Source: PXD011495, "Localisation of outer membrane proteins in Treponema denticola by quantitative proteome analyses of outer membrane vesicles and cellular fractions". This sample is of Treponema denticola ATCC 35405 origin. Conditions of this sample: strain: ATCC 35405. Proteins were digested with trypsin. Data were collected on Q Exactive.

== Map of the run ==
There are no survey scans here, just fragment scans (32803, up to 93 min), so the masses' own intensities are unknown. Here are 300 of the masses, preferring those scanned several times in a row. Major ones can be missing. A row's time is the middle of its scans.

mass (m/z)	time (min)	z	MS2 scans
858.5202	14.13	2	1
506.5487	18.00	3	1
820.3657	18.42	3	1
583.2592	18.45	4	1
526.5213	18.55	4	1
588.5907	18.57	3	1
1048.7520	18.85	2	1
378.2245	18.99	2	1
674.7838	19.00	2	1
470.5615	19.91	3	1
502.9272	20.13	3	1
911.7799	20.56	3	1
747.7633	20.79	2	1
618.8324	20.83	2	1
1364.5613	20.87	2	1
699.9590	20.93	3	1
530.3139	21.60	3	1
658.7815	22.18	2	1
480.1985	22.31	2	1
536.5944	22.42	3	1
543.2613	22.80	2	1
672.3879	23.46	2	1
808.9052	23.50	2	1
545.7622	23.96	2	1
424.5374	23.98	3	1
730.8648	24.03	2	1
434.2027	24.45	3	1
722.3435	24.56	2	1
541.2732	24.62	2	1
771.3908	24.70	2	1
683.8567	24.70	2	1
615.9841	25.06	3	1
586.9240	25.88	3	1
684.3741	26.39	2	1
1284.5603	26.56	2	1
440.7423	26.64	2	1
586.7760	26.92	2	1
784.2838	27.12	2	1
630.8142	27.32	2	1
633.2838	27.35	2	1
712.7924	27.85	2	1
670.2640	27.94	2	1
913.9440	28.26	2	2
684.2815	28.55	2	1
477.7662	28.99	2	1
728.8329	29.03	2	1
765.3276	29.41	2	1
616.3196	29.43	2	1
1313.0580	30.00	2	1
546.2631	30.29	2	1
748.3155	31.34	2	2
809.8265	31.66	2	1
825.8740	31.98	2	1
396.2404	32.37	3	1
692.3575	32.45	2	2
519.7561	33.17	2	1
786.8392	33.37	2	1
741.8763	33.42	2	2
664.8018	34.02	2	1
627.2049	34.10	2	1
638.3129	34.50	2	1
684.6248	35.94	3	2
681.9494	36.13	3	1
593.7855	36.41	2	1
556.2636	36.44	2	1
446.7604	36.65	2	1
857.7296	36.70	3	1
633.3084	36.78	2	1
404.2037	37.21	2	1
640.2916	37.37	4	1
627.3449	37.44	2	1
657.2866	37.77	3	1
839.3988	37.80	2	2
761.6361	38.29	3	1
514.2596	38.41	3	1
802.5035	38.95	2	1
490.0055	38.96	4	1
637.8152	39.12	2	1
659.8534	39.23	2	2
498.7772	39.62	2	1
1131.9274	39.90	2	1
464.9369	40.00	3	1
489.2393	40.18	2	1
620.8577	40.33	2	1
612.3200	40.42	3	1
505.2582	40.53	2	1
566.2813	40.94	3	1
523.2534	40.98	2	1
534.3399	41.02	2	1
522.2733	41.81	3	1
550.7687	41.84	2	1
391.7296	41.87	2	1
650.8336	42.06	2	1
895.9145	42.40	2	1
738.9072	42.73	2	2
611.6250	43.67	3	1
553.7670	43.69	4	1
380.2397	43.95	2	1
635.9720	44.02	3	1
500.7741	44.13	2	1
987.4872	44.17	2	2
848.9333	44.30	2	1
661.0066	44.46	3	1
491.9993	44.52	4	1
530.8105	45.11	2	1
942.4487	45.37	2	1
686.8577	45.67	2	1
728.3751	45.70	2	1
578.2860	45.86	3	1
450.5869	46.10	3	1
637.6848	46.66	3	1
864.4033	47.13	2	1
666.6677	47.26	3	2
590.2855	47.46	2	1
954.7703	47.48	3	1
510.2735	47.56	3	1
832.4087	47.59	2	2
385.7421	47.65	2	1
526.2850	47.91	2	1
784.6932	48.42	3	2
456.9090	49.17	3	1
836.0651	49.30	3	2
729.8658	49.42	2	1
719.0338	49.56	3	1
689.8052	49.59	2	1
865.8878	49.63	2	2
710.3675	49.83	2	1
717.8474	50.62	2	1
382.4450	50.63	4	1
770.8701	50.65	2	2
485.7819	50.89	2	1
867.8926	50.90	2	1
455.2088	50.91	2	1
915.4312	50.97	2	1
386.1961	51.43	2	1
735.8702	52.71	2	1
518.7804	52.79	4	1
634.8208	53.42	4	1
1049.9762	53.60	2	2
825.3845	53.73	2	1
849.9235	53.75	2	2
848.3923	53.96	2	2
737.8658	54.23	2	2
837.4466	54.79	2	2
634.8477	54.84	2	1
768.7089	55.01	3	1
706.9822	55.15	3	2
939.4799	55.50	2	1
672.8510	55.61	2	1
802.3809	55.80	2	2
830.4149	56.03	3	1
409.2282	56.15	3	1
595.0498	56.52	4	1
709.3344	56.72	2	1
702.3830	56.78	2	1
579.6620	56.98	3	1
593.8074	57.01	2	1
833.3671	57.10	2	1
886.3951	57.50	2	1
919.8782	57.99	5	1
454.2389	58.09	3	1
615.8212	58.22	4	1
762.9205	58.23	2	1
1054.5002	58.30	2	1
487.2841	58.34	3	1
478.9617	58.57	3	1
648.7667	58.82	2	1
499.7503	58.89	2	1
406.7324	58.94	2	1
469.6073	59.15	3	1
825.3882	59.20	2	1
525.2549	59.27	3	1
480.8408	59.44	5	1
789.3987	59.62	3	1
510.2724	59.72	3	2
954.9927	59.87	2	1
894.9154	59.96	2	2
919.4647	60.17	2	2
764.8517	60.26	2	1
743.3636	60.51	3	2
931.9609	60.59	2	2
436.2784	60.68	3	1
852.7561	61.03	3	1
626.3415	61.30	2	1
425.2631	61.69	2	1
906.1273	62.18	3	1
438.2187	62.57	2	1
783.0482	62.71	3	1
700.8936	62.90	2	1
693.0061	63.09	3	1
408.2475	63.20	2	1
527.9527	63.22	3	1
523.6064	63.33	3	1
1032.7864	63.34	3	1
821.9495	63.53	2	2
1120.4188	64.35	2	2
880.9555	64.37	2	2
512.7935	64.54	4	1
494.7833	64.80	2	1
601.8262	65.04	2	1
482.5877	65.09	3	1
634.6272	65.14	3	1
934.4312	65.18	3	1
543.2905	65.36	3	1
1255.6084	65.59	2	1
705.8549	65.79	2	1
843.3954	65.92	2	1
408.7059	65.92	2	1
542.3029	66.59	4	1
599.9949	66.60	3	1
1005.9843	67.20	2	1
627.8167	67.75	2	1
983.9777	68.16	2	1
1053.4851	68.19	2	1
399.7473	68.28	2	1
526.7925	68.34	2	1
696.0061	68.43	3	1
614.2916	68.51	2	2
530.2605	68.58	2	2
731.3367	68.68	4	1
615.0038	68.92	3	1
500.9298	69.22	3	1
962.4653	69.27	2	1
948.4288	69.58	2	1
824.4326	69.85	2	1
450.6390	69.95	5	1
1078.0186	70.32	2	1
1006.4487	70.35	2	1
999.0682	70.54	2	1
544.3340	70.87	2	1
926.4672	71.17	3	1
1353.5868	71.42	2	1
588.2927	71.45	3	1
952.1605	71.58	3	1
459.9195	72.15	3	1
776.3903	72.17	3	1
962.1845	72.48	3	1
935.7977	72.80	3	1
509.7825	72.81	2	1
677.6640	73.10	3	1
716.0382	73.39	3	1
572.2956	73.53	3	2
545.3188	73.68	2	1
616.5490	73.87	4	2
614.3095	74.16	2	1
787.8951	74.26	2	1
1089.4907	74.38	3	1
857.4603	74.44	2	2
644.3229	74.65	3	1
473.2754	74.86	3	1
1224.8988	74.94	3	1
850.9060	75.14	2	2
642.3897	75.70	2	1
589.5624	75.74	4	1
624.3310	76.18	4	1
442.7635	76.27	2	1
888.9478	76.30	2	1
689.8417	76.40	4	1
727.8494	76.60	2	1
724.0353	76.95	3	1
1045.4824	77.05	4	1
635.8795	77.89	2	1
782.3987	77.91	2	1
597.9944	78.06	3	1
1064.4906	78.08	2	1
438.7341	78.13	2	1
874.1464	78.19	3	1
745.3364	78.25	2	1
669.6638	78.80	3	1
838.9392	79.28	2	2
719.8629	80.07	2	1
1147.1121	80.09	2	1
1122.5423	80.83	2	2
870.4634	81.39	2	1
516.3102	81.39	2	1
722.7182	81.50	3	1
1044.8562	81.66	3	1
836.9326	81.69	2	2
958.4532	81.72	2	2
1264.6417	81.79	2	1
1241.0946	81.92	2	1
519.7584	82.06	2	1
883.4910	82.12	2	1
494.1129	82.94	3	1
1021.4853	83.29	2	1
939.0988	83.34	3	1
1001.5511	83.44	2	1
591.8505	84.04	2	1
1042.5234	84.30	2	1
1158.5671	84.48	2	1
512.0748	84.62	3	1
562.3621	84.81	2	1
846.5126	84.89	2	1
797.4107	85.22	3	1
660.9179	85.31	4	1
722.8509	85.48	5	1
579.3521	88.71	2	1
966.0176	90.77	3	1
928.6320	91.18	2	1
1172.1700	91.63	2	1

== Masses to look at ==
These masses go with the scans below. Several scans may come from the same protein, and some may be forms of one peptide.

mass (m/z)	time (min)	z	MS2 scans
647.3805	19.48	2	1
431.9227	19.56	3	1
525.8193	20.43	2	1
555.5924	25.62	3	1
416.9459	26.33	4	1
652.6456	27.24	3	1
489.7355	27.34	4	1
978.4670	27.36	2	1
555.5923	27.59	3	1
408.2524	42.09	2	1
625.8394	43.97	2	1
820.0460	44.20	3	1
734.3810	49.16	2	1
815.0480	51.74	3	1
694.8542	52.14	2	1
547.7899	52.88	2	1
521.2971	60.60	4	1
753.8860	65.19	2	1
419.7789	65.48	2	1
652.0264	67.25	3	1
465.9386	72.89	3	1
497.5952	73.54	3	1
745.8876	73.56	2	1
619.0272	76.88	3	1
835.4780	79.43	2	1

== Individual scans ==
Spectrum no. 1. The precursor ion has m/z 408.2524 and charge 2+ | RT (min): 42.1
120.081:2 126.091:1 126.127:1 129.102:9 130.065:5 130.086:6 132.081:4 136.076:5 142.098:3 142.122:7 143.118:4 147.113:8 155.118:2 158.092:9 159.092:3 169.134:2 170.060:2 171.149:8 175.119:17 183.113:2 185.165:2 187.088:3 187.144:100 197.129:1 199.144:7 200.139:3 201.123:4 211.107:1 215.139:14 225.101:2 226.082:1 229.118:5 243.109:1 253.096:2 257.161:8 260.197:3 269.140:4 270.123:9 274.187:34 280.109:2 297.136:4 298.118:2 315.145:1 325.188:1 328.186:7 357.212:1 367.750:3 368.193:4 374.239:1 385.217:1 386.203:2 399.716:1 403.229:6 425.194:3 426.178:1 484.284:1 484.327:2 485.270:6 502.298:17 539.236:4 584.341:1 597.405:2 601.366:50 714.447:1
What each peak is:
187.144,a2
601.366,y5
274.187,y2
175.119,y1
502.298,y4
215.139,b2
158.092,y1-NH3
171.149,int(VV-CO)
257.161,y2-NH3
199.144,int(VV)
328.186,int(VVE)
485.270,y4-NH3
403.229,y3
229.118,int(VE)
201.123,int(VE-CO)
386.203,y3-NH3
714.447,y6
584.341,y5-NH3
484.284,y4-H2O
211.107,int(VE-H2O)
197.129,b2-H2O
385.217,y3-H2O
Interpretation: TIVVEVR
Posterior probability: 99%
Protein: Small ribosomal subunit protein uS17 (rpsQ, Q73PM3)

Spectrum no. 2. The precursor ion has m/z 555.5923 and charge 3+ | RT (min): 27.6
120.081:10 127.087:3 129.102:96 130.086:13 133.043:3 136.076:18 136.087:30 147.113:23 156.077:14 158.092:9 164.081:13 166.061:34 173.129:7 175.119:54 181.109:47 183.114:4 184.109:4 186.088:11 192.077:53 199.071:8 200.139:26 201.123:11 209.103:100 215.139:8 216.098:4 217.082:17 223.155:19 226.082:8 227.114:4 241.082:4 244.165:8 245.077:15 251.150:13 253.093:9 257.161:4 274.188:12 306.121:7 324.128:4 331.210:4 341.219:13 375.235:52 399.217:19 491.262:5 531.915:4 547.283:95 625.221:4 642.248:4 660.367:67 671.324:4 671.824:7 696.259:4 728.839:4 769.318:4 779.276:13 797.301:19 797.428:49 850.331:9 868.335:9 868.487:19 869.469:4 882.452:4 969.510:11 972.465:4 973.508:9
What each peak is:
209.103,b2
547.283,y5
660.367,y6
175.119,y1
375.235,y3
797.428,y7
181.109,a2
223.155,int(HI-CO)
797.301,b7
399.217,y7^2
217.082,int(DT)
245.077,int(DE)
251.150,int(HI)
274.188,y2
201.123,int(TV)
969.510,y9
158.092,y1-NH3
850.331,b8-H2O
868.335,b8
253.093,int(HD)
199.071,int(DT-H2O)
306.121,b3-H2O
173.129,int(TV-CO)
728.839,y13^2
324.128,b3
257.161,y2-NH3
531.915,y14^3
671.324,y12^2
183.114,int(TV-H2O)
696.259,b6
216.098,int(NT)
Interpretation: AHDEENTAHIGDTVR
Posterior probability: 99%
Protein: Small ribosomal subunit protein uS17 (rpsQ, Q73PM3)

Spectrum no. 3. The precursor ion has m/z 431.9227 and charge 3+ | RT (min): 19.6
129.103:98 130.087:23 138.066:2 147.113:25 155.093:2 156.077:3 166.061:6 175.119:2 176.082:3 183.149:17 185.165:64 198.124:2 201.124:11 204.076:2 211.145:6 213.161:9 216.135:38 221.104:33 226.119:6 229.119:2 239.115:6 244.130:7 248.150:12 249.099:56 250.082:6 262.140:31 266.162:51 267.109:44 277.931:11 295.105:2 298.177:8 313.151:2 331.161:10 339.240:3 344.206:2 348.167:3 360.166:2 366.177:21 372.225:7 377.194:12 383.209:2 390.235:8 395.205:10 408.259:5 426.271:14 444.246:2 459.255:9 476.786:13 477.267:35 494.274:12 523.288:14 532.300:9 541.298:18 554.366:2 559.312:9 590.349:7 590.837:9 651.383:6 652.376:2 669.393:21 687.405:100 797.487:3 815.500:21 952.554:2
What each peak is:
687.405,y6
129.103,y1-H2O
185.165,a2
249.099,int(EH-H2O)
266.162,int(HK)
267.109,int(EH)
216.135,int(SK)
477.267,y4
262.140,y2
147.113,y1
130.087,y1-NH3
815.500,y7
669.393,y6-H2O
366.177,int(VEH)
541.298,int(PISKD)
183.149,int(PI-CO)
426.271,int(KPIS)
476.786,y8^2
377.194,int(EHK-H2O)
494.274,int(VEHK)
201.124,int(IS)
331.161,int(SKD)
395.205,int(EHK)
213.161,b2
459.255,y4-H2O
590.837,y10^2
532.300,y9-H2O^2
298.177,int(PIS)
390.235,y3
244.130,y2-H2O
590.349,y5
372.225,y3-H2O
211.145,int(PI)
239.115,int(EH-CO)
348.167,int(VEH-H2O)
339.240,int(KPI)
797.487,y7-H2O
444.246,int(ISKD)
229.119,int(VE)
952.554,y8
198.124,int(SK-H2O)
344.206,y6^2
313.151,int(SKD-H2O)
Interpretation: IVEHKPISKDK
Posterior probability: 99%
Protein: Small ribosomal subunit protein uS17 (rpsQ, Q73PM3)

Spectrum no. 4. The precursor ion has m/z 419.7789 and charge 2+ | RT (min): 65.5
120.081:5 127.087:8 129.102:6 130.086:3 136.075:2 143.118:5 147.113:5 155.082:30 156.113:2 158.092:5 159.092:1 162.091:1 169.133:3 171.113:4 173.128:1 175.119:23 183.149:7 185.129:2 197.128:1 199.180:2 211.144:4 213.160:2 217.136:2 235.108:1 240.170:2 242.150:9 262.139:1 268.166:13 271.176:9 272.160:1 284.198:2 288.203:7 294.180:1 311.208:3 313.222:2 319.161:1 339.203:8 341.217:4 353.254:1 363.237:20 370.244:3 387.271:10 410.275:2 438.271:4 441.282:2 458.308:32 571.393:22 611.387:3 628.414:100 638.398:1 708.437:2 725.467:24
What each peak is:
628.414,y6
458.308,y4
155.082,int(PG)
725.467,y7
175.119,y1
571.393,y5
363.237,y7^2
268.166,b3
387.271,y3
271.176,y2-NH3
242.150,int(GLA)
127.087,int(PG-CO)
339.203,int(PGLA)
183.149,a2
288.203,y2
158.092,y1-NH3
143.118,int(GL-CO)
171.113,int(GL)
341.217,int(GLAV)
211.144,b2
438.271,int(PGLAV)
370.244,y3-NH3
611.387,y6-NH3
240.170,a3
284.198,int(LAV)
213.160,int(VL)
708.437,y7-NH3
185.129,int(LA)
441.282,y4-NH3
Interpretation: LPGLAVLR
Posterior probability: 99%
Protein: Efflux pump component MtrF (mtrF, Q73K91)

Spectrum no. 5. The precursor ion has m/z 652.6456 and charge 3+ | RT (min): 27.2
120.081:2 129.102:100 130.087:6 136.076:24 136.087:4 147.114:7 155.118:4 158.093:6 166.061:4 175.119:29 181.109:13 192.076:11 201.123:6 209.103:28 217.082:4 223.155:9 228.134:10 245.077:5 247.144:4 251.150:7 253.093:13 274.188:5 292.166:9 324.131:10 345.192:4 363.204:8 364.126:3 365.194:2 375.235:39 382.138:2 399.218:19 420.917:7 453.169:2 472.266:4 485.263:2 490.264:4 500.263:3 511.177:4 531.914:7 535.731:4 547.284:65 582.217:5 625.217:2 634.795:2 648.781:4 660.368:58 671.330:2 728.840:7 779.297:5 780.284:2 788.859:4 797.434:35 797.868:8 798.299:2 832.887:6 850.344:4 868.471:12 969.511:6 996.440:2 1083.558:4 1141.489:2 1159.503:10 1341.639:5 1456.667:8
Compared with scan 2, the neutral mass is about 291.16 Da heavier. Recurring here: that scan's y5, y6, y7, y7^2, y9, y12^2, y13^2 and y14^3. Moved by the same mass: that scan's b2 to 500.263 (b4 here), b8 to 1159.503 (b10 here).
What each peak is:
547.284,y5
660.368,y6
375.235,y3
797.434,y7
175.119,y1
209.103,int(AH)
136.076,immonium Y
399.218,y7^2
181.109,int(AH-CO)
253.093,int(HD)
868.471,y8
324.131,int(AHD)
1159.503,b10
223.155,int(HI-CO)
292.166,b2
1456.667,y13
363.204,b3
728.840,y13^2
531.914,y14^3
251.150,int(HI)
158.093,y1-NH3
832.887,y15^2
969.511,y9
201.123,int(TV)
1341.639,y12
245.077,int(DE)
274.188,y2
535.731,b9-H2O^2
511.177,int(HDEE)
472.266,a4
217.082,int(DT)
648.781,b11^2
1083.558,y10
490.264,y4
788.859,y14-NH3^2
345.192,b3-H2O
364.126,int(HDE-H2O)
500.263,b4
382.138,int(HDE)
1141.489,b10-H2O
485.263,y9^2
671.330,y12^2
Interpretation: YKAHDEENTAHIGDTVR
Posterior probability: 98%
Protein: Small ribosomal subunit protein uS17 (rpsQ, Q73PM3)

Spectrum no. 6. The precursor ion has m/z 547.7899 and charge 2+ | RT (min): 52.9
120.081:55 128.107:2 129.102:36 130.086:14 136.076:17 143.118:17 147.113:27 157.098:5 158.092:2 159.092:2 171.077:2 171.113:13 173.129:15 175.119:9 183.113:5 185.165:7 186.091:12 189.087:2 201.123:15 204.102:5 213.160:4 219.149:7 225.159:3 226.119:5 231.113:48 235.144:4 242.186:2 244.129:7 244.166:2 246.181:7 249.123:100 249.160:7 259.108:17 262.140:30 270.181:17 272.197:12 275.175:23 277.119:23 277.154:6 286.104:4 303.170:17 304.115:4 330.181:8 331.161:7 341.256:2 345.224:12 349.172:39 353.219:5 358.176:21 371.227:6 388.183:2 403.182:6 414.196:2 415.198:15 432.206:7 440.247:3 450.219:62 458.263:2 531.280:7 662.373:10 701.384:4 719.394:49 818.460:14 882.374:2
What each peak is:
249.123,a2
450.219,y4
120.081,immonium F
719.394,y7
349.172,y3
129.102,y1-H2O
262.140,y2
147.113,y1
277.119,b2
358.176,b3-H2O
143.118,int(GI-CO)
270.181,int(VGI)
259.108,b2-H2O
201.123,int(VT)
173.129,int(VT-CO)
415.198,b4-H2O
818.460,y8
130.086,y1-NH3
171.113,int(GI)
662.373,y6
185.165,int(IV-CO)
331.161,y3-H2O
531.280,y5-H2O
244.129,y2-H2O
432.206,y4-H2O
371.227,int(GIVT)
403.182,int(VTSD)
183.113,int(VT-H2O)
157.098,int(VG)
304.115,int(TSD)
701.384,y7-H2O
286.104,int(TSD-H2O)
213.160,int(IV)
171.077,int(TS-H2O)
189.087,int(TS)
Interpretation: EFVGIVTSDK
Posterior probability: 99%
Protein: Small ribosomal subunit protein uS17 (rpsQ, Q73PM3)

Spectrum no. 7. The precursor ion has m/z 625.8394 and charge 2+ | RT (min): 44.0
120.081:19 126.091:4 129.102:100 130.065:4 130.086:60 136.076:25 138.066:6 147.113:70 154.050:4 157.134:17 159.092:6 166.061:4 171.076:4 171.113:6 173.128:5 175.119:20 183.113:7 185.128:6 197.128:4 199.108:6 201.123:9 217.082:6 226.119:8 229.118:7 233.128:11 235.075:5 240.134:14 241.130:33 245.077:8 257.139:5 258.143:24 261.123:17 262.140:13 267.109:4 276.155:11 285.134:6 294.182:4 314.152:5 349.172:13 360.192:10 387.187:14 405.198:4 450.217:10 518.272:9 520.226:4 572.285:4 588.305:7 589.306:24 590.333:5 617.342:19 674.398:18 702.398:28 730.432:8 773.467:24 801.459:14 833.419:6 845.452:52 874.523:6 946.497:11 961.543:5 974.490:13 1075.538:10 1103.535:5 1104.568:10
Relative to scan 6, this peptide measures about 156.10 Da heavier. Recurring here: that scan's y1, y2, y3 and y4.
What each peak is:
129.102,y1-H2O
147.113,y1
130.086,y1-NH3
702.398,b6
773.467,a7
589.306,b5
120.081,immonium F
674.398,a6
801.459,b7
262.140,y2
349.172,y3
1104.568,b10
450.217,y4
572.285,b5-NH3
Interpretation: REFVGIVTSDK
Posterior probability: 99%
Protein: Small ribosomal subunit protein uS17 (rpsQ, Q73PM3)

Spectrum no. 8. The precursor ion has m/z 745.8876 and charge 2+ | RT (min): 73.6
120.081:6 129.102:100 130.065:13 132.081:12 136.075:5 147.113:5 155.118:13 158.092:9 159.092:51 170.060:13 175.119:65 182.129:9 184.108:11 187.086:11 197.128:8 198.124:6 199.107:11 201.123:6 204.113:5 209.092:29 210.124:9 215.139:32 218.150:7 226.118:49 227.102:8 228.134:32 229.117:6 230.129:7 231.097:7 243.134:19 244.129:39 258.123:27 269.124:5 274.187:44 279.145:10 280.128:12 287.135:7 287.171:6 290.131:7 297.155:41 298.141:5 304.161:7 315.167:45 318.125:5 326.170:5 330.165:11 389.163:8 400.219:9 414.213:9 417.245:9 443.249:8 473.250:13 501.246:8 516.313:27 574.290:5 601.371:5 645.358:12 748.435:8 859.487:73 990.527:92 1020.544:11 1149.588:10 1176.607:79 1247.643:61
What each peak is:
990.527,y8
1176.607,y9
859.487,y7
175.119,y1
1247.643,y10
159.092,immonium W
226.118,b2-H2O
315.167,b3
297.155,b3-H2O
244.129,b2
215.139,int(LT)
516.313,y4
258.123,int(AW)
243.134,int(IE)
473.250,a4
645.358,y5
330.165,int(TEV)
417.245,y3
158.092,y1-NH3
400.219,y3-NH3
389.163,int(AWM)
443.249,int(LTEV)
501.246,b4
197.128,int(LT-H2O)
227.102,b2-NH3
287.135,y2-NH3
230.129,int(AW-CO)
231.097,int(TE)
304.161,y2
290.131,int(WM-CO)
229.117,int(EV)
287.171,a3
201.123,int(EV-CO)
298.141,b3-NH3
318.125,int(WM)
Interpretation: DKAWMLTEVIER
Posterior probability: 99%
Protein: Small ribosomal subunit protein uS17 (rpsQ, Q73PM3)

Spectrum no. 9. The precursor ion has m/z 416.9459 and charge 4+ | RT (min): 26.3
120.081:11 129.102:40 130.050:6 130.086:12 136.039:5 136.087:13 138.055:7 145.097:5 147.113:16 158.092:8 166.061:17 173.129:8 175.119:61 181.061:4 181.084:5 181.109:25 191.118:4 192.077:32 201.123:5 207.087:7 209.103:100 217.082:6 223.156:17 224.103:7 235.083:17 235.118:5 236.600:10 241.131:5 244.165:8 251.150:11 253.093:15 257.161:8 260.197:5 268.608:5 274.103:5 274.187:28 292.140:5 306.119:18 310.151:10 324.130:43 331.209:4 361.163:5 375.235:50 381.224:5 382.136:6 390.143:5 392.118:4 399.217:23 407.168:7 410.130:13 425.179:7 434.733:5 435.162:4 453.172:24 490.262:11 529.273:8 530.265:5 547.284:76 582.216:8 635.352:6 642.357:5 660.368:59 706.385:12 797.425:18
The same neutral mass as scan 2, at another charge. Recurring here: that scan's b3, y1, y2, y3, y5, y6, y7 and y7^2.
What each peak is:
209.103,b2
547.284,y5
175.119,y1
660.368,y6
375.235,y3
324.130,b3
274.187,y2
181.109,a2
453.172,b4
399.217,y7^2
306.119,b3-H2O
797.425,y7
223.156,int(HI-CO)
253.093,int(HD)
490.262,y4
251.150,int(HI)
310.151,int(TAH)
173.129,int(TV-CO)
158.092,y1-NH3
257.161,y2-NH3
529.273,y5-H2O
582.216,b5
425.179,a4
217.082,int(DT)
382.136,int(HDE)
434.733,y8^2
292.140,int(TAH-H2O)
642.357,y6-H2O
201.123,int(TV)
274.103,int(GDT)
435.162,b4-H2O
Interpretation: AHDEENTAHIGDTVR
Posterior probability: 99%
Protein: Small ribosomal subunit protein uS17 (rpsQ, Q73PM3)

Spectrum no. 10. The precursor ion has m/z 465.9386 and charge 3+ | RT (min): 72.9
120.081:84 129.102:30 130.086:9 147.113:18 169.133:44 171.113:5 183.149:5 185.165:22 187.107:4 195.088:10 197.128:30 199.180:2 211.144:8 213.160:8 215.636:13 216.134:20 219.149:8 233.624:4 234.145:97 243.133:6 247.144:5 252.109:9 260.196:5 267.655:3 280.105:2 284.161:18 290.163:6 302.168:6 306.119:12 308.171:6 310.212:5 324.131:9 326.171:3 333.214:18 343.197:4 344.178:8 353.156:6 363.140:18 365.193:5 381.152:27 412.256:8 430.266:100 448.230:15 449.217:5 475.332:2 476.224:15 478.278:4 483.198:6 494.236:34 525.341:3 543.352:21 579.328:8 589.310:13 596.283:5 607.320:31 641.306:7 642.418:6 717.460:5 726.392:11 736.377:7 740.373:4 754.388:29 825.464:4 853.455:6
What each peak is:
430.266,y4
234.145,y2
120.081,immonium F
169.133,int(PV-CO)
494.236,b5
607.320,b6
129.102,y1-H2O
197.128,int(PV)
754.388,b7
381.152,b4
185.165,int(VI-CO)
543.352,y5
216.134,y2-H2O
284.161,int(PVS)
333.214,y3
147.113,y1
363.140,b4-H2O
476.224,b5-H2O
215.636,y4^2
589.310,b6-H2O
306.119,b3-H2O
726.392,a7
195.088,int(GH)
130.086,y1-NH3
324.131,b3
252.109,int(GHG)
219.149,int(FV-CO)
412.256,y4-H2O
213.160,int(VI)
211.144,int(IP)
579.328,a6
736.377,b7-H2O
353.156,a4
308.171,int(HGI)
853.455,b8
642.418,y6
310.212,int(VIP)
247.144,int(FV)
365.193,int(GHGI)
171.113,int(GI)
183.149,int(IP-CO)
825.464,a8
187.107,int(VS)
525.341,y5-H2O
Interpretation: EGHGILFVIPVSK
Posterior probability: 99%
Protein: Regulatory protein, P-II family (TDE_0322, Q73QX1)

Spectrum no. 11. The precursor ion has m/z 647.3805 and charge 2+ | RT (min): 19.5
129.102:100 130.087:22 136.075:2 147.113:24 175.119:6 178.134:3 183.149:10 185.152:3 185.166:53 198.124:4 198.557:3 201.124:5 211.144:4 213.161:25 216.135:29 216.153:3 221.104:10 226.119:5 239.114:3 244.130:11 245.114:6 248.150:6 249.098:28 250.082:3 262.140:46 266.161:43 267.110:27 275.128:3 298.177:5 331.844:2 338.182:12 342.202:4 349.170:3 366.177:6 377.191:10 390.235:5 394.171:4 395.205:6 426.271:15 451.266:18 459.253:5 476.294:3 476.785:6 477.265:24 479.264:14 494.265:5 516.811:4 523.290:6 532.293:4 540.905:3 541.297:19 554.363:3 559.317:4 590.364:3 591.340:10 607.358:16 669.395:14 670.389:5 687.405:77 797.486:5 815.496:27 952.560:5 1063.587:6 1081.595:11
The same neutral mass as scan 3, in a different charge state and at about the same time. Recurring here: scan 3's y1, y2, y3, y4, y6, y7, y8 and y8^2.
What each peak is:
129.102,y1-H2O
687.405,y6
185.166,a2
262.140,y2
266.161,int(HK)
216.135,int(SK)
249.098,int(EH-H2O)
267.110,int(EH)
815.496,y7
213.161,b2
477.265,y4
147.113,y1
130.087,y1-NH3
541.297,y9^2
451.266,a4
607.358,b5
426.271,int(KPIS)
669.395,y6-H2O
479.264,b4
244.130,y2-H2O
1081.595,y9
183.149,int(PI-CO)
377.191,int(EHK-H2O)
245.114,y2-NH3
476.785,y8^2
1063.587,y9-H2O
395.205,int(EHK)
366.177,int(VEH)
390.235,y3
797.486,y7-H2O
298.177,int(PIS)
459.253,y4-H2O
952.560,y8
670.389,y6-NH3
201.124,int(IS)
211.144,int(PI)
532.293,y9-H2O^2
342.202,b3
198.124,int(SK-H2O)
516.811,b9^2
239.114,int(EH-CO)
Interpretation: IVEHKPISKDK
Posterior probability: 99%
Protein: Small ribosomal subunit protein uS17 (rpsQ, Q73PM3)

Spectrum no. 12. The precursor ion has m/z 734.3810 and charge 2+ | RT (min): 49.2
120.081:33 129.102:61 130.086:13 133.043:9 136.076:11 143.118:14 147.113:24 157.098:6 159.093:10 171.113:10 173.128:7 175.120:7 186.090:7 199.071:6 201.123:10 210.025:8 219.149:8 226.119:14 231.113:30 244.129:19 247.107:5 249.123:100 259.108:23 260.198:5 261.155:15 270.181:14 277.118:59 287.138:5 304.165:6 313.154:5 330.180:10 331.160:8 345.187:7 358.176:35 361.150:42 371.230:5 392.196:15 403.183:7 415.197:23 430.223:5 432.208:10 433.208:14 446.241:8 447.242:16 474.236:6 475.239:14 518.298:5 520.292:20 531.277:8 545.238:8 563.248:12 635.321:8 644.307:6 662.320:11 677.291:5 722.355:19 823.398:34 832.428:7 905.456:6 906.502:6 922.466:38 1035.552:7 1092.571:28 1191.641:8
Relative to scan 6, this peptide measures about 373.18 Da heavier. Recurring here: scan 6's b2 and y1. Shifted by that mass: that scan's y2 to 635.321 (y5 here), y3 to 722.355 (y6 here), y4 to 823.398 (y7 here), y6 to 1035.552 (y9 here), y7 to 1092.571 (y10 here).
What each peak is:
249.123,a2
129.102,y1-H2O
277.118,b2
922.466,y8
358.176,b3-H2O
823.398,y7
120.081,immonium F
1092.571,y10
147.113,y1
415.197,b4-H2O
259.108,b2-H2O
520.292,y4
722.355,y6
244.129,y2-NH3
392.196,y3
261.155,y2
270.181,int(VGI)
433.208,b4
143.118,int(GI-CO)
130.086,y1-NH3
171.113,int(GI)
432.208,int(TSDK)
201.123,int(VT)
331.160,int(SDK)
1191.641,y11
635.321,y5
173.128,int(VT-CO)
403.183,int(VTSD)
1035.552,y9
157.098,int(VG)
304.165,int(FVG)
371.230,int(GIVT)
Interpretation: EFVGIVTSDKMNK
Posterior probability: 99%
Protein: Small ribosomal subunit protein uS17 (rpsQ, Q73PM3)

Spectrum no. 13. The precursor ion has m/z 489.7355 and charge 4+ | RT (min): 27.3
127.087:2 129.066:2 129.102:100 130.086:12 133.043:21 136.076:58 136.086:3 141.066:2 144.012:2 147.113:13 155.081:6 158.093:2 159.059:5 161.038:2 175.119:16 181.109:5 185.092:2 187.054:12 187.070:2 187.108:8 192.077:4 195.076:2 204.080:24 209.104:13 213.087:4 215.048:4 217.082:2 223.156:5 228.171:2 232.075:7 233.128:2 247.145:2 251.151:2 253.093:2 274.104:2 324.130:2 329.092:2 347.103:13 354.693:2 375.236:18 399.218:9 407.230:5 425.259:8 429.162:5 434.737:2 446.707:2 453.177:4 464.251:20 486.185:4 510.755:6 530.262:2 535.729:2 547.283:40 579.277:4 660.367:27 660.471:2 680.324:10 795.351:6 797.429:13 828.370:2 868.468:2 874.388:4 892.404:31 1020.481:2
The same neutral mass as scan 5, at another charge and at about the same time. Shared peaks include scan 5's y1, y3, y5, y6, y7, y7^2 and y8.
What each peak is:
136.076,immonium Y
547.283,y5
660.367,y6
375.236,y3
175.119,y1
797.429,y7
399.218,y7^2
453.177,int(AHDE)
868.468,y8
158.093,y1-NH3
535.729,b9-H2O^2
324.130,int(AHD)
274.104,int(GDT)
530.262,y5-NH3
434.737,y8^2
Interpretation: YKAHDEENTAHIGDTVR
Posterior probability: 90%
Protein: Small ribosomal subunit protein uS17 (rpsQ, Q73PM3)
Likely co-fragmented peptide: C[+57.0215]ADVKPDTDGPYK (3+), giving y1 147.113, b2 232.075, b3 347.103, y3 407.230, y4 464.251, y5 579.277, y6 680.324, y7 795.351, y8 892.404

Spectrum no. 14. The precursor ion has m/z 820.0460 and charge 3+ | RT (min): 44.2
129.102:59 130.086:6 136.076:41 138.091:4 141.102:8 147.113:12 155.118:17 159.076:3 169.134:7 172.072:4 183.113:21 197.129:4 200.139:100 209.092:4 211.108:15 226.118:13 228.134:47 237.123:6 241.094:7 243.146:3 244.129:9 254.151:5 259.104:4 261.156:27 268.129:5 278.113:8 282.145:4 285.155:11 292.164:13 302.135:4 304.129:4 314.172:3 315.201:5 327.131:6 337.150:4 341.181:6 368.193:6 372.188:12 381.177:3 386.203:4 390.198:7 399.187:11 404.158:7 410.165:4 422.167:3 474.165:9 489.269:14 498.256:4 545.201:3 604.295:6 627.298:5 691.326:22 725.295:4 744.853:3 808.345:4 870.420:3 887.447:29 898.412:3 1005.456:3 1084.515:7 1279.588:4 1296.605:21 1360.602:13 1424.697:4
What each peak is:
200.139,a2
129.102,y1-H2O
228.134,b2
136.076,immonium Y
887.447,y8
261.156,y2
691.326,y6
1296.605,y12-CH4SO
211.108,b2-NH3
489.269,y4
292.164,int(YK)
1360.602,y12
147.113,y1
372.188,y3-H2O
399.187,int(PVSD)
285.155,b3
244.129,y2-NH3
474.165,int(PDNM[+15.9949])
278.113,int(YN)
169.134,int(PV-CO)
390.198,y3
241.094,int(NGS-H2O)
368.193,b4-H2O
130.086,y1-NH3
341.181,int(KPD)
327.131,int(PDN)
604.295,y5
268.129,b3-NH3
627.298,int(PVSDVE)
259.104,int(NGS)
386.203,b4
1424.697,y13-CH4SO
172.072,int(NG)
197.129,int(PV)
302.135,int(VSD)
498.256,int(PVSDV)
870.420,y8-NH3
898.412,y16^2
744.853,y13^2
159.076,int(GT)
422.167,int(YNGS)
243.146,y2-H2O
Interpretation: NLGTYNGSYKPDNM[+15.9949]PVSDVENK
Posterior probability: 99%
Protein: Efflux pump component MtrF (mtrF, Q73K91)

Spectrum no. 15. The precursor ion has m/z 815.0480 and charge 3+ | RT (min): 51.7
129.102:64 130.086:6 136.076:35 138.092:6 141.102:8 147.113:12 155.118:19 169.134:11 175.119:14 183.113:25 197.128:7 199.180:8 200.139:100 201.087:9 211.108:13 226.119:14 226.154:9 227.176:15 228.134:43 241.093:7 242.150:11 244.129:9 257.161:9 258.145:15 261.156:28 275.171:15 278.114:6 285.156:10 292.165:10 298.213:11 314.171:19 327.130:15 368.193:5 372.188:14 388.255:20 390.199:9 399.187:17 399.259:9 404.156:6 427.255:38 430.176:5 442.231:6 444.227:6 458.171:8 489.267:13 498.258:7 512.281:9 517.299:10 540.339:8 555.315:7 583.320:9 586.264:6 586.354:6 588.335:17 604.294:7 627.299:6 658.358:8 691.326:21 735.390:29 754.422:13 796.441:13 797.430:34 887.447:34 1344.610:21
What each peak is:
200.139,a2
129.102,y1-H2O
228.134,b2
136.076,immonium Y
887.447,y8
261.156,y2
1344.610,y12
691.326,y6
399.187,int(PVSD)
327.130,int(PDN)
372.188,y3-H2O
489.267,y4
211.108,b2-NH3
147.113,y1
285.156,b3
390.199,y3
257.161,a3
244.129,y2-NH3
458.171,int(PDNM)
498.258,int(PVSDV)
604.294,y5
627.299,int(PVSDVE)
130.086,y1-NH3
444.227,y8^2
368.193,b4-H2O
Interpretation: NLGTYNGSYKPDNMPVSDVENK picked at isotope +1
Posterior probability: 90%
Protein: Efflux pump component MtrF (mtrF, Q73K91)

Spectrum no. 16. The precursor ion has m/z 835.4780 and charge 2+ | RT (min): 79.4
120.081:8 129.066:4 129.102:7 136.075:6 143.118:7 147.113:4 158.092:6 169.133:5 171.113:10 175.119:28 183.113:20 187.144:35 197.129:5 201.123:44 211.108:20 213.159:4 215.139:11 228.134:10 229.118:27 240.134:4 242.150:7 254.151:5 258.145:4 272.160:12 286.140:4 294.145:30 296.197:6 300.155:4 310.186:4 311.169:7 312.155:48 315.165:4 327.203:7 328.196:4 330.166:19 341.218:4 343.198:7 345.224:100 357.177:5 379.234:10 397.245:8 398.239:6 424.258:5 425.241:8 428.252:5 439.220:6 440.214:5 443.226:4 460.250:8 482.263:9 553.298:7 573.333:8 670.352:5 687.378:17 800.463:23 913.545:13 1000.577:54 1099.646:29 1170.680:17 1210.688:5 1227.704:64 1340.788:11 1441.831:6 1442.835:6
What each peak is:
345.224,y3
1227.704,y12
1000.577,y9
312.155,b3-H2O
201.123,a2
187.144,int(TI-CO)
1099.646,y10
175.119,y1
229.118,b2
800.463,y7
211.108,b2-H2O
330.166,b3
1170.680,y11
687.378,y6
913.545,y8
272.160,int(TIG)
1340.788,y13
215.139,int(TI)
171.113,int(IG)
228.134,int(LN)
482.263,b5-H2O
425.241,b4-H2O
460.250,y4
573.333,y5
553.298,b6-H2O
143.118,int(IG-CO)
343.198,int(TIGA)
242.150,int(IGA)
1442.835,y14 iso1
1441.831,y14
158.092,y1-NH3
197.129,int(TI-H2O)
428.252,int(SLLN)
254.151,int(TIG-H2O)
670.352,y6-NH3
240.134,int(AVS-H2O)
341.218,int(LLN)
328.196,y3-NH3
286.140,int(LDG)
443.226,y4-NH3
315.165,int(GAVS)
129.066,int(GA)
258.145,int(AVS)
Interpretation: EVTIGAVSLLNLDGLR
Posterior probability: 99%
Protein: Efflux pump component MtrF (mtrF, Q73K91)

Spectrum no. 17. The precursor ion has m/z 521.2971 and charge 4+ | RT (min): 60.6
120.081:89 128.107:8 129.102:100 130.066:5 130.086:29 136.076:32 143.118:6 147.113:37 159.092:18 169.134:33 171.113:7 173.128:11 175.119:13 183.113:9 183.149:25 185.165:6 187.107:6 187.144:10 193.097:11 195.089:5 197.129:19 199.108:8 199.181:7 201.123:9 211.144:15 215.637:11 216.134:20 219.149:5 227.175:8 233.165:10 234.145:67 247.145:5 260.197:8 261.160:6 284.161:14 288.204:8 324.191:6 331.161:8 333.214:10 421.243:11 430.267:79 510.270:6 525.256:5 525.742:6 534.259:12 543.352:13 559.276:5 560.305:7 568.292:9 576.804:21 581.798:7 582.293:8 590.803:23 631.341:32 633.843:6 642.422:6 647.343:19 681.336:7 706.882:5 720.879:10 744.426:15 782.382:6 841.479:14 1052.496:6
Relative to scan 10, the neutral mass is about 686.37 Da heavier. Shared peaks include scan 10's y1, y2, y3, y4, y4^2, y5 and y6.
What each peak is:
129.102,y1-H2O
120.081,immonium F
430.267,y4
234.145,y2
147.113,y1
169.134,int(PV-CO)
130.086,y1-NH3
183.149,int(IP-CO)
590.803,b11^2
216.134,b2
197.129,int(PV)
647.343,b12^2
211.144,int(IP)
284.161,int(PVS)
543.352,y5
534.259,b10^2
215.637,y4^2
720.879,b13^2
333.214,y3
233.165,int(LF-CO)
227.175,int(IL)
199.108,b2-NH3
582.293,b11-NH3^2
331.161,b3
171.113,int(GI)
581.798,b11-H2O^2
199.181,int(IL-CO)
143.118,int(GI-CO)
525.742,b10-NH3^2
187.107,int(VS)
261.160,int(LF)
642.422,y6
219.149,int(FV-CO)
559.276,b5
195.089,int(GH)
525.256,b10-H2O^2
247.145,int(FV)
Interpretation: KSDVEKEGHGILFVIPVSK
Posterior probability: 99%
Protein: Regulatory protein, P-II family (TDE_0322, Q73QX1)

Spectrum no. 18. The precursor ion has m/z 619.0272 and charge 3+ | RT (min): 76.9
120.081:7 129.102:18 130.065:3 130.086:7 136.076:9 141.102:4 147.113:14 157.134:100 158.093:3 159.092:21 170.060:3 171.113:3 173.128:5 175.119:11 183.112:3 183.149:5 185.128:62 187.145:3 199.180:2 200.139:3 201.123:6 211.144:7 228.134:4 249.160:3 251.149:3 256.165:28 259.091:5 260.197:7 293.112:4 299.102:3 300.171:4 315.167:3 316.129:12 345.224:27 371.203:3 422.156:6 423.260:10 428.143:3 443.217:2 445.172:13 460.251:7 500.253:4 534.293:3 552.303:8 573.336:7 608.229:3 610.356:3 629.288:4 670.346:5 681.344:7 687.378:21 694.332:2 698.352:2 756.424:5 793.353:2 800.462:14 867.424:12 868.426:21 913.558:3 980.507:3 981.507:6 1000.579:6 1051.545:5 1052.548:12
Compared with scan 16, the neutral mass is about 185.12 Da heavier. Shared peaks include that scan's y1, y3, y4, y5, y6, y7 and y9.
What each peak is:
345.224,y3
687.378,y6
800.462,y7
175.119,y1
460.251,y4
573.336,y5
1000.579,y9
756.424,b8
670.346,y6-NH3
158.093,y1-NH3
610.356,b6-H2O
315.167,b3
Interpretation: GKEVTIGAVSLLNLDGLR
Posterior probability: 99%
Protein: Efflux pump component MtrF (mtrF, Q73K91)

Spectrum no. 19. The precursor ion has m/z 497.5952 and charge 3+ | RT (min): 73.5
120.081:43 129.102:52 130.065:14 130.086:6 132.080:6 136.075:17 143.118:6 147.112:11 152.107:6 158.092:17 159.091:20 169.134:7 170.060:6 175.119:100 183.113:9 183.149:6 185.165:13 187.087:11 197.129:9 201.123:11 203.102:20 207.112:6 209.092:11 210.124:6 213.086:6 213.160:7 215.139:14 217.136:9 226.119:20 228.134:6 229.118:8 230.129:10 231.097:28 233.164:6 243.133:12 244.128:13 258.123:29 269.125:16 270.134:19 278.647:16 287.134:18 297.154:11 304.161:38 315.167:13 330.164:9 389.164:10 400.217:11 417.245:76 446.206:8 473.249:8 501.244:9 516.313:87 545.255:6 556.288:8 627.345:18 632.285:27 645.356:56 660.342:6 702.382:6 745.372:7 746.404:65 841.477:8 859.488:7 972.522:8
The same neutral mass as scan 8, in a different charge state and at about the same time. Recurring here: scan 8's b3, b4, y1, y2, y3, y4, y5 and y7.
What each peak is:
175.119,y1
516.313,y4
417.245,y3
746.404,y6
645.356,y5
304.161,y2
258.123,int(AW)
231.097,int(TE)
632.285,b5
226.119,b2-H2O
159.091,immonium W
203.102,int(TE-CO)
287.134,y2-NH3
627.345,y5-H2O
158.092,y1-NH3
215.139,int(LT)
315.167,b3
185.165,int(VI-CO)
244.128,b2
243.133,int(IE)
400.217,y3-NH3
201.123,int(EV-CO)
297.154,b3-H2O
230.129,int(AW-CO)
389.164,int(AWM)
330.164,int(TEV)
501.244,b4
197.129,int(LT-H2O)
841.477,y7-H2O
229.118,int(EV)
972.522,y8-H2O
473.249,a4
745.372,b6
859.488,y7
213.160,int(VI)
213.086,int(TE-H2O)
Interpretation: DKAWMLTEVIER
Posterior probability: 99%
Protein: Small ribosomal subunit protein uS17 (rpsQ, Q73PM3)

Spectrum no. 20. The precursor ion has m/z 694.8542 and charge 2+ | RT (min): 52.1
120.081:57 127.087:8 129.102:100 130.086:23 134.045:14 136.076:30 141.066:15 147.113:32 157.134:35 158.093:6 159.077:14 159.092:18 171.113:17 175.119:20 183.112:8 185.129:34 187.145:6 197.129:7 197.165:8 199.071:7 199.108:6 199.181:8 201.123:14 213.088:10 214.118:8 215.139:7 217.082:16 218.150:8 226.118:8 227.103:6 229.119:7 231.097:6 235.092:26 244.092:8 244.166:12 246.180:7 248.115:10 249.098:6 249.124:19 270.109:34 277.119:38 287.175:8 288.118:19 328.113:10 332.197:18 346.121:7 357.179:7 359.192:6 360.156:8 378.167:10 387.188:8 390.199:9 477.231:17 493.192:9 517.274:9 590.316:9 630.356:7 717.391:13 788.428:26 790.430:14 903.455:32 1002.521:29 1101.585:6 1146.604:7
What each peak is:
270.109,b3-H2O
903.455,y9
1002.521,y10
788.428,y8
175.119,y1
288.118,b3
141.066,b2-H2O
159.077,b2
717.391,y7
517.274,y5
387.188,b4
630.356,y6
158.093,y1-NH3
359.192,a4
1101.585,y11
Interpretation: ASEVVDASLE[+14.0157]AGAR
Posterior probability: 85%
Protein: Regulatory protein, P-II family (TDE_0322, Q73QX1)

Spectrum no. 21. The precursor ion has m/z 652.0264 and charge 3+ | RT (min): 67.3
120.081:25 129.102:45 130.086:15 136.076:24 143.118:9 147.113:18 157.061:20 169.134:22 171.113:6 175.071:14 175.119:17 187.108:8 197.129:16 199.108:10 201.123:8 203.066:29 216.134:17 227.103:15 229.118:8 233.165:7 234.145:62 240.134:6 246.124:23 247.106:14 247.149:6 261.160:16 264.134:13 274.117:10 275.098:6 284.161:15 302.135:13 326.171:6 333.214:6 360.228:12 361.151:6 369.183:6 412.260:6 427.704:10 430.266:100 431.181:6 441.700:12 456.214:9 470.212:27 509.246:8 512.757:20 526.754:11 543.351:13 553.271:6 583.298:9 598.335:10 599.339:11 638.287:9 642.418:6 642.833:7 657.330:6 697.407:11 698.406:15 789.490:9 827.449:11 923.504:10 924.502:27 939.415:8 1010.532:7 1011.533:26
Compared with scan 17, the neutral mass is about 128.10 Da lighter. Shared peaks include that scan's y1, y2, y3, y4, y5 and y6. Moved by the same mass, divided by the ion's charge: that scan's b5 to 431.181 (b4 here), b10^2 to 470.212 (b9^2 here), b11^2 to 526.754 (b10^2 here), b12^2 to 583.298 (b11^2 here).
What each peak is:
430.266,y4
234.145,y2
129.102,y1-H2O
203.066,b2
470.212,b9^2
120.081,immonium F
169.134,int(PV-CO)
147.113,y1
216.134,y2-H2O
261.160,int(LF)
197.129,int(PV)
284.161,int(PVS)
698.406,y13^2
130.086,y1-NH3
175.071,a2
302.135,b3
543.351,y5
441.700,b8^2
360.228,int(LFV)
526.754,b10^2
583.298,b11^2
789.490,y7
143.118,int(GI-CO)
201.123,int(VE-CO)
187.108,int(VS)
229.118,int(VE)
939.415,b9
233.165,int(LF-CO)
333.214,y3
642.418,y6
412.260,y4-H2O
431.181,b4
171.113,int(GI)
Interpretation: SDVEKEGHGILFVIPVSK
Posterior probability: 99%
Protein: Regulatory protein, P-II family (TDE_0322, Q73QX1)
Likely co-fragmented peptide: QYSPEVFYLR (2+), giving y1 175.119, y4 598.335, y5 697.407, y7 923.504, y8 1010.532

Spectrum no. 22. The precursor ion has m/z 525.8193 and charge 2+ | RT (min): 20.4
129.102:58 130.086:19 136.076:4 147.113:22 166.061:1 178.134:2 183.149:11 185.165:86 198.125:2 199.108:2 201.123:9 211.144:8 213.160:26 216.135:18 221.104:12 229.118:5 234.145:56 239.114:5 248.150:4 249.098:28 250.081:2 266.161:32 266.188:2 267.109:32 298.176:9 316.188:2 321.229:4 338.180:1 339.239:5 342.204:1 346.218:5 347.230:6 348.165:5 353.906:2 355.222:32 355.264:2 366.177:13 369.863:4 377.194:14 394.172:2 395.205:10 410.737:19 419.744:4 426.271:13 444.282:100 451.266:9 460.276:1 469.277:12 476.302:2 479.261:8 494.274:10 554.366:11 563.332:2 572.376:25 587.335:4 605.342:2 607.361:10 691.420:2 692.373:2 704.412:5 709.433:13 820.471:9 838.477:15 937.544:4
Against scan 3, this peptide measures about 243.12 Da lighter. Shared peaks include that scan's b2 and y1. Moved by the same mass: scan 3's y4 to 234.145 (y2 here), y5 to 347.230 (y3 here), y6 to 444.282 (y4 here), y7 to 572.376 (y5 here), y8 to 709.433 (y6 here).
What each peak is:
444.282,y4
185.165,a2
129.102,y1-H2O
234.145,y2
267.109,int(EH)
266.161,int(HK)
355.222,y6^2
249.098,int(EH-H2O)
213.160,b2
572.376,y5
147.113,y1
130.086,y1-NH3
410.737,y7-H2O^2
216.135,y2-H2O
838.477,y7
377.194,int(EHK-H2O)
709.433,y6
366.177,int(VEH)
426.271,y4-H2O
469.277,y8^2
554.366,y5-H2O
183.149,int(PI-CO)
395.205,int(EHK)
494.274,int(VEHK)
607.361,b5
820.471,y7-H2O
201.123,int(IS)
298.176,int(PIS)
451.266,a4
479.261,b4
211.144,int(PI)
347.230,y3
339.239,int(KPI)
704.412,b6
348.165,int(VEH-H2O)
346.218,y6-H2O^2
229.118,int(VE)
239.114,int(EH-CO)
419.744,y7^2
937.544,y8
691.420,y6-H2O
460.276,y8-H2O^2
342.204,b3
Interpretation: IVEHKPISK
Posterior probability: 99%
Protein: Small ribosomal subunit protein uS17 (rpsQ, Q73PM3)

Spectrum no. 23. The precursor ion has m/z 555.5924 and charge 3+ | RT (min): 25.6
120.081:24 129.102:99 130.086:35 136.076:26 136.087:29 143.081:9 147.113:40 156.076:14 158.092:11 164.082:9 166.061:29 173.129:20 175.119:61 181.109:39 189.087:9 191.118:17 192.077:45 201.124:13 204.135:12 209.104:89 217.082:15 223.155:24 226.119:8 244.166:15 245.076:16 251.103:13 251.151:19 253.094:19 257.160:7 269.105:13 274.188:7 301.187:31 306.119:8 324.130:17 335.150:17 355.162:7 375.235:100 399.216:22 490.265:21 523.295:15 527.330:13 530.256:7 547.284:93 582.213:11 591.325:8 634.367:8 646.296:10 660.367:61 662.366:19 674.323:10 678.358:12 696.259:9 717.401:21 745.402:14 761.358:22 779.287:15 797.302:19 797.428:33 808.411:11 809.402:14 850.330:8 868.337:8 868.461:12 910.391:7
Same precursor as scan 2, but 2 min earlier. The peaks in common include that scan's b8, y1, y2, y3, y5, y6, y7 and y7^2.
What each peak is:
375.235,y3
547.284,y5
209.104,b2
660.367,y6
175.119,y1
181.109,a2
797.428,y7
223.155,int(HI-CO)
399.216,y7^2
490.265,y4
173.129,int(TV-CO)
797.302,b7
251.151,int(HI)
253.094,int(HD)
324.130,b3
245.076,int(DE)
217.082,int(DT)
201.124,int(TV)
868.461,y8
582.213,b5
158.092,y1-NH3
696.259,b6
189.087,int(DT-CO)
850.330,b8-H2O
868.337,b8
306.119,b3-H2O
257.160,y2-NH3
530.256,y5-NH3
274.188,y2
Interpretation: AHDEENTAHIGDTVR
Posterior probability: 99%
Protein: Small ribosomal subunit protein uS17 (rpsQ, Q73PM3)

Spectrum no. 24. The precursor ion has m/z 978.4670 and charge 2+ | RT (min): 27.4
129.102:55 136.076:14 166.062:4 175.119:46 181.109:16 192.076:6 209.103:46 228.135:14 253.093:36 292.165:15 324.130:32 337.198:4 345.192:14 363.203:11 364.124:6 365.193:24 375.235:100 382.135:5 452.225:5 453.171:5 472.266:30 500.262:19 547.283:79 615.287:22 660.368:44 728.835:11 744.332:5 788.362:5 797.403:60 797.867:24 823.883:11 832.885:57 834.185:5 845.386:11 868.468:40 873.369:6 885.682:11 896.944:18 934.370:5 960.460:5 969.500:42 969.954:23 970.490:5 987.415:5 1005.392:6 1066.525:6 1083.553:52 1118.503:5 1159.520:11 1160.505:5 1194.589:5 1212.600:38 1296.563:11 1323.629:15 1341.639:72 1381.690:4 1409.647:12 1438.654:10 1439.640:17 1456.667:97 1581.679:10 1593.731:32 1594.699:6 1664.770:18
The same neutral mass as scan 5, at another charge and at about the same time. The peaks in common include scan 5's y6, y8, y9, y10, y12, y13, y13^2 and y15^2.
What each peak is:
375.235,y3
1456.667,y13
547.283,y5
1341.639,y12
832.885,y15^2
1083.553,y10
209.103,int(AH)
175.119,y1
660.368,y6
969.500,y9
868.468,y8
1212.600,y11
253.093,int(HD)
1593.731,y14
324.130,int(AHD)
472.266,a4
969.954,parent-NH3^2
615.287,b5
500.262,b4
1664.770,y15
1439.640,y13-NH3
181.109,int(AH-CO)
292.165,b2
1323.629,y12-H2O
136.076,immonium Y
345.192,b3-H2O
1409.647,b12
1296.563,b11
728.835,y13^2
363.203,b3
823.883,y15-H2O^2
1581.679,b14
1438.654,y13-H2O
873.369,b7
364.124,int(HDE-H2O)
1066.525,y10-NH3
382.135,int(HDE)
744.332,b6
987.415,b8
788.362,y14-H2O^2
452.225,int(KAHD)
453.171,int(AHDE)
1194.589,y11-H2O
337.198,int(KAH)
Interpretation: YKAHDEENTAHIGDTVR
Posterior probability: 99%
Protein: Small ribosomal subunit protein uS17 (rpsQ, Q73PM3)

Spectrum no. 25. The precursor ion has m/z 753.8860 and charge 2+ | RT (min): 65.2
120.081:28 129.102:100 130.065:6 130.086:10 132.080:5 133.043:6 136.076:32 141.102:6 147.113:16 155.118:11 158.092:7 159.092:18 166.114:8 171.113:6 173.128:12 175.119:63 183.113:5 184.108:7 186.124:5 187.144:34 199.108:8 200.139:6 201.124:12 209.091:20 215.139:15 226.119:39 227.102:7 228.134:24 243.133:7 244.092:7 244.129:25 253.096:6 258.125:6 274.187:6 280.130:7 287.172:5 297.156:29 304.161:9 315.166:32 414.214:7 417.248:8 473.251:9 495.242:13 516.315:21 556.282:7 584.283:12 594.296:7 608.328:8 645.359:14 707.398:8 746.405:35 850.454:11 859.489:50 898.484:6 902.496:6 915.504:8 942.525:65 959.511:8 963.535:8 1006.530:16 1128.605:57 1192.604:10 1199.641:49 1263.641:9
Relative to scan 19, this peptide measures about 15.99 Da heavier. Shared peaks include that scan's b3, y1, y2, y3, y4, y5, y6 and y7.
What each peak is:
942.525,y8-CH4SO
175.119,y1
1128.605,y9-CH4SO
859.489,y7
1199.641,y10-CH4SO
226.119,b2-H2O
746.405,y6
315.166,b3
297.156,b3-H2O
244.129,b2
516.315,y4
159.092,immonium W
1006.530,y8
645.359,y5
584.283,b5-CH4SO
1192.604,y9
304.161,y2
1263.641,y10
417.248,y3
158.092,y1-NH3
227.102,b2-NH3
287.172,a3
Interpretation: DKAWM[+15.9949]LTEVIER
Posterior probability: 99%
Protein: Small ribosomal subunit protein uS17 (rpsQ, Q73PM3)

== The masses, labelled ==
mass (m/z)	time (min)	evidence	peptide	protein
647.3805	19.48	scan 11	IVEHKPISKDK	rpsQ
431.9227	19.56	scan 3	IVEHKPISKDK	rpsQ
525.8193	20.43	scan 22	IVEHKPISK	rpsQ
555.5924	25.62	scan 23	AHDEENTAHIGDTVR	rpsQ
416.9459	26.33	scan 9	AHDEENTAHIGDTVR	rpsQ
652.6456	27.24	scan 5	YKAHDEENTAHIGDTVR	rpsQ
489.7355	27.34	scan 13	YKAHDEENTAHIGDTVR	rpsQ
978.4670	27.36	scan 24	YKAHDEENTAHIGDTVR	rpsQ
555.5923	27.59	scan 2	AHDEENTAHIGDTVR	rpsQ
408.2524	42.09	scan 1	TIVVEVR	rpsQ
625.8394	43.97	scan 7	REFVGIVTSDK	rpsQ
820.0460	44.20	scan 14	NLGTYNGSYKPDNM[+15.9949]PVSDVENK	mtrF
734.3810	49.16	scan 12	EFVGIVTSDKMNK	rpsQ
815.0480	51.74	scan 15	NLGTYNGSYKPDNMPVSDVENK picked at isotope +1	mtrF
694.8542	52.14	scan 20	ASEVVDASLE[+14.0157]AGAR	Regulatory protein, P-II family (Q73QX1)
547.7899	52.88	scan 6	EFVGIVTSDK	rpsQ
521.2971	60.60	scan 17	KSDVEKEGHGILFVIPVSK	Regulatory protein, P-II family (Q73QX1)
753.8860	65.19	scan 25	DKAWM[+15.9949]LTEVIER	rpsQ
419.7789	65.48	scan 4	LPGLAVLR	mtrF
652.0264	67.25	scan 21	SDVEKEGHGILFVIPVSK	Regulatory protein, P-II family (Q73QX1)
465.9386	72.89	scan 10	EGHGILFVIPVSK	Regulatory protein, P-II family (Q73QX1)
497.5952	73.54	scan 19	DKAWMLTEVIER	rpsQ
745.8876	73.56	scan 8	DKAWMLTEVIER	rpsQ
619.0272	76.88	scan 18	GKEVTIGAVSLLNLDGLR	mtrF
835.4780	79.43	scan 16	EVTIGAVSLLNLDGLR	mtrF

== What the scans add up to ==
- Scans 1, 2, 3, 5, 6, 7, 8, 9, 11, 12, 13, 19, 22, 23, 24 and 25: 9 peptides of Small ribosomal subunit protein uS17 (rpsQ, Q73PM3). These scans cover residues 13-33 and 51-88 of its 90 residues.
- Scans 4, 14, 15, 16 and 18: 4 peptides of Efflux pump component MtrF (mtrF, Q73K91). These scans cover residues 59-76, 240-261 and 287-294 of its 516 residues.
- Scans 10, 17, 20 and 21: 4 peptides of Regulatory protein, P-II family (TDE_0322, Q73QX1). These scans cover residues 14-27 and 76-94 of its 99 residues.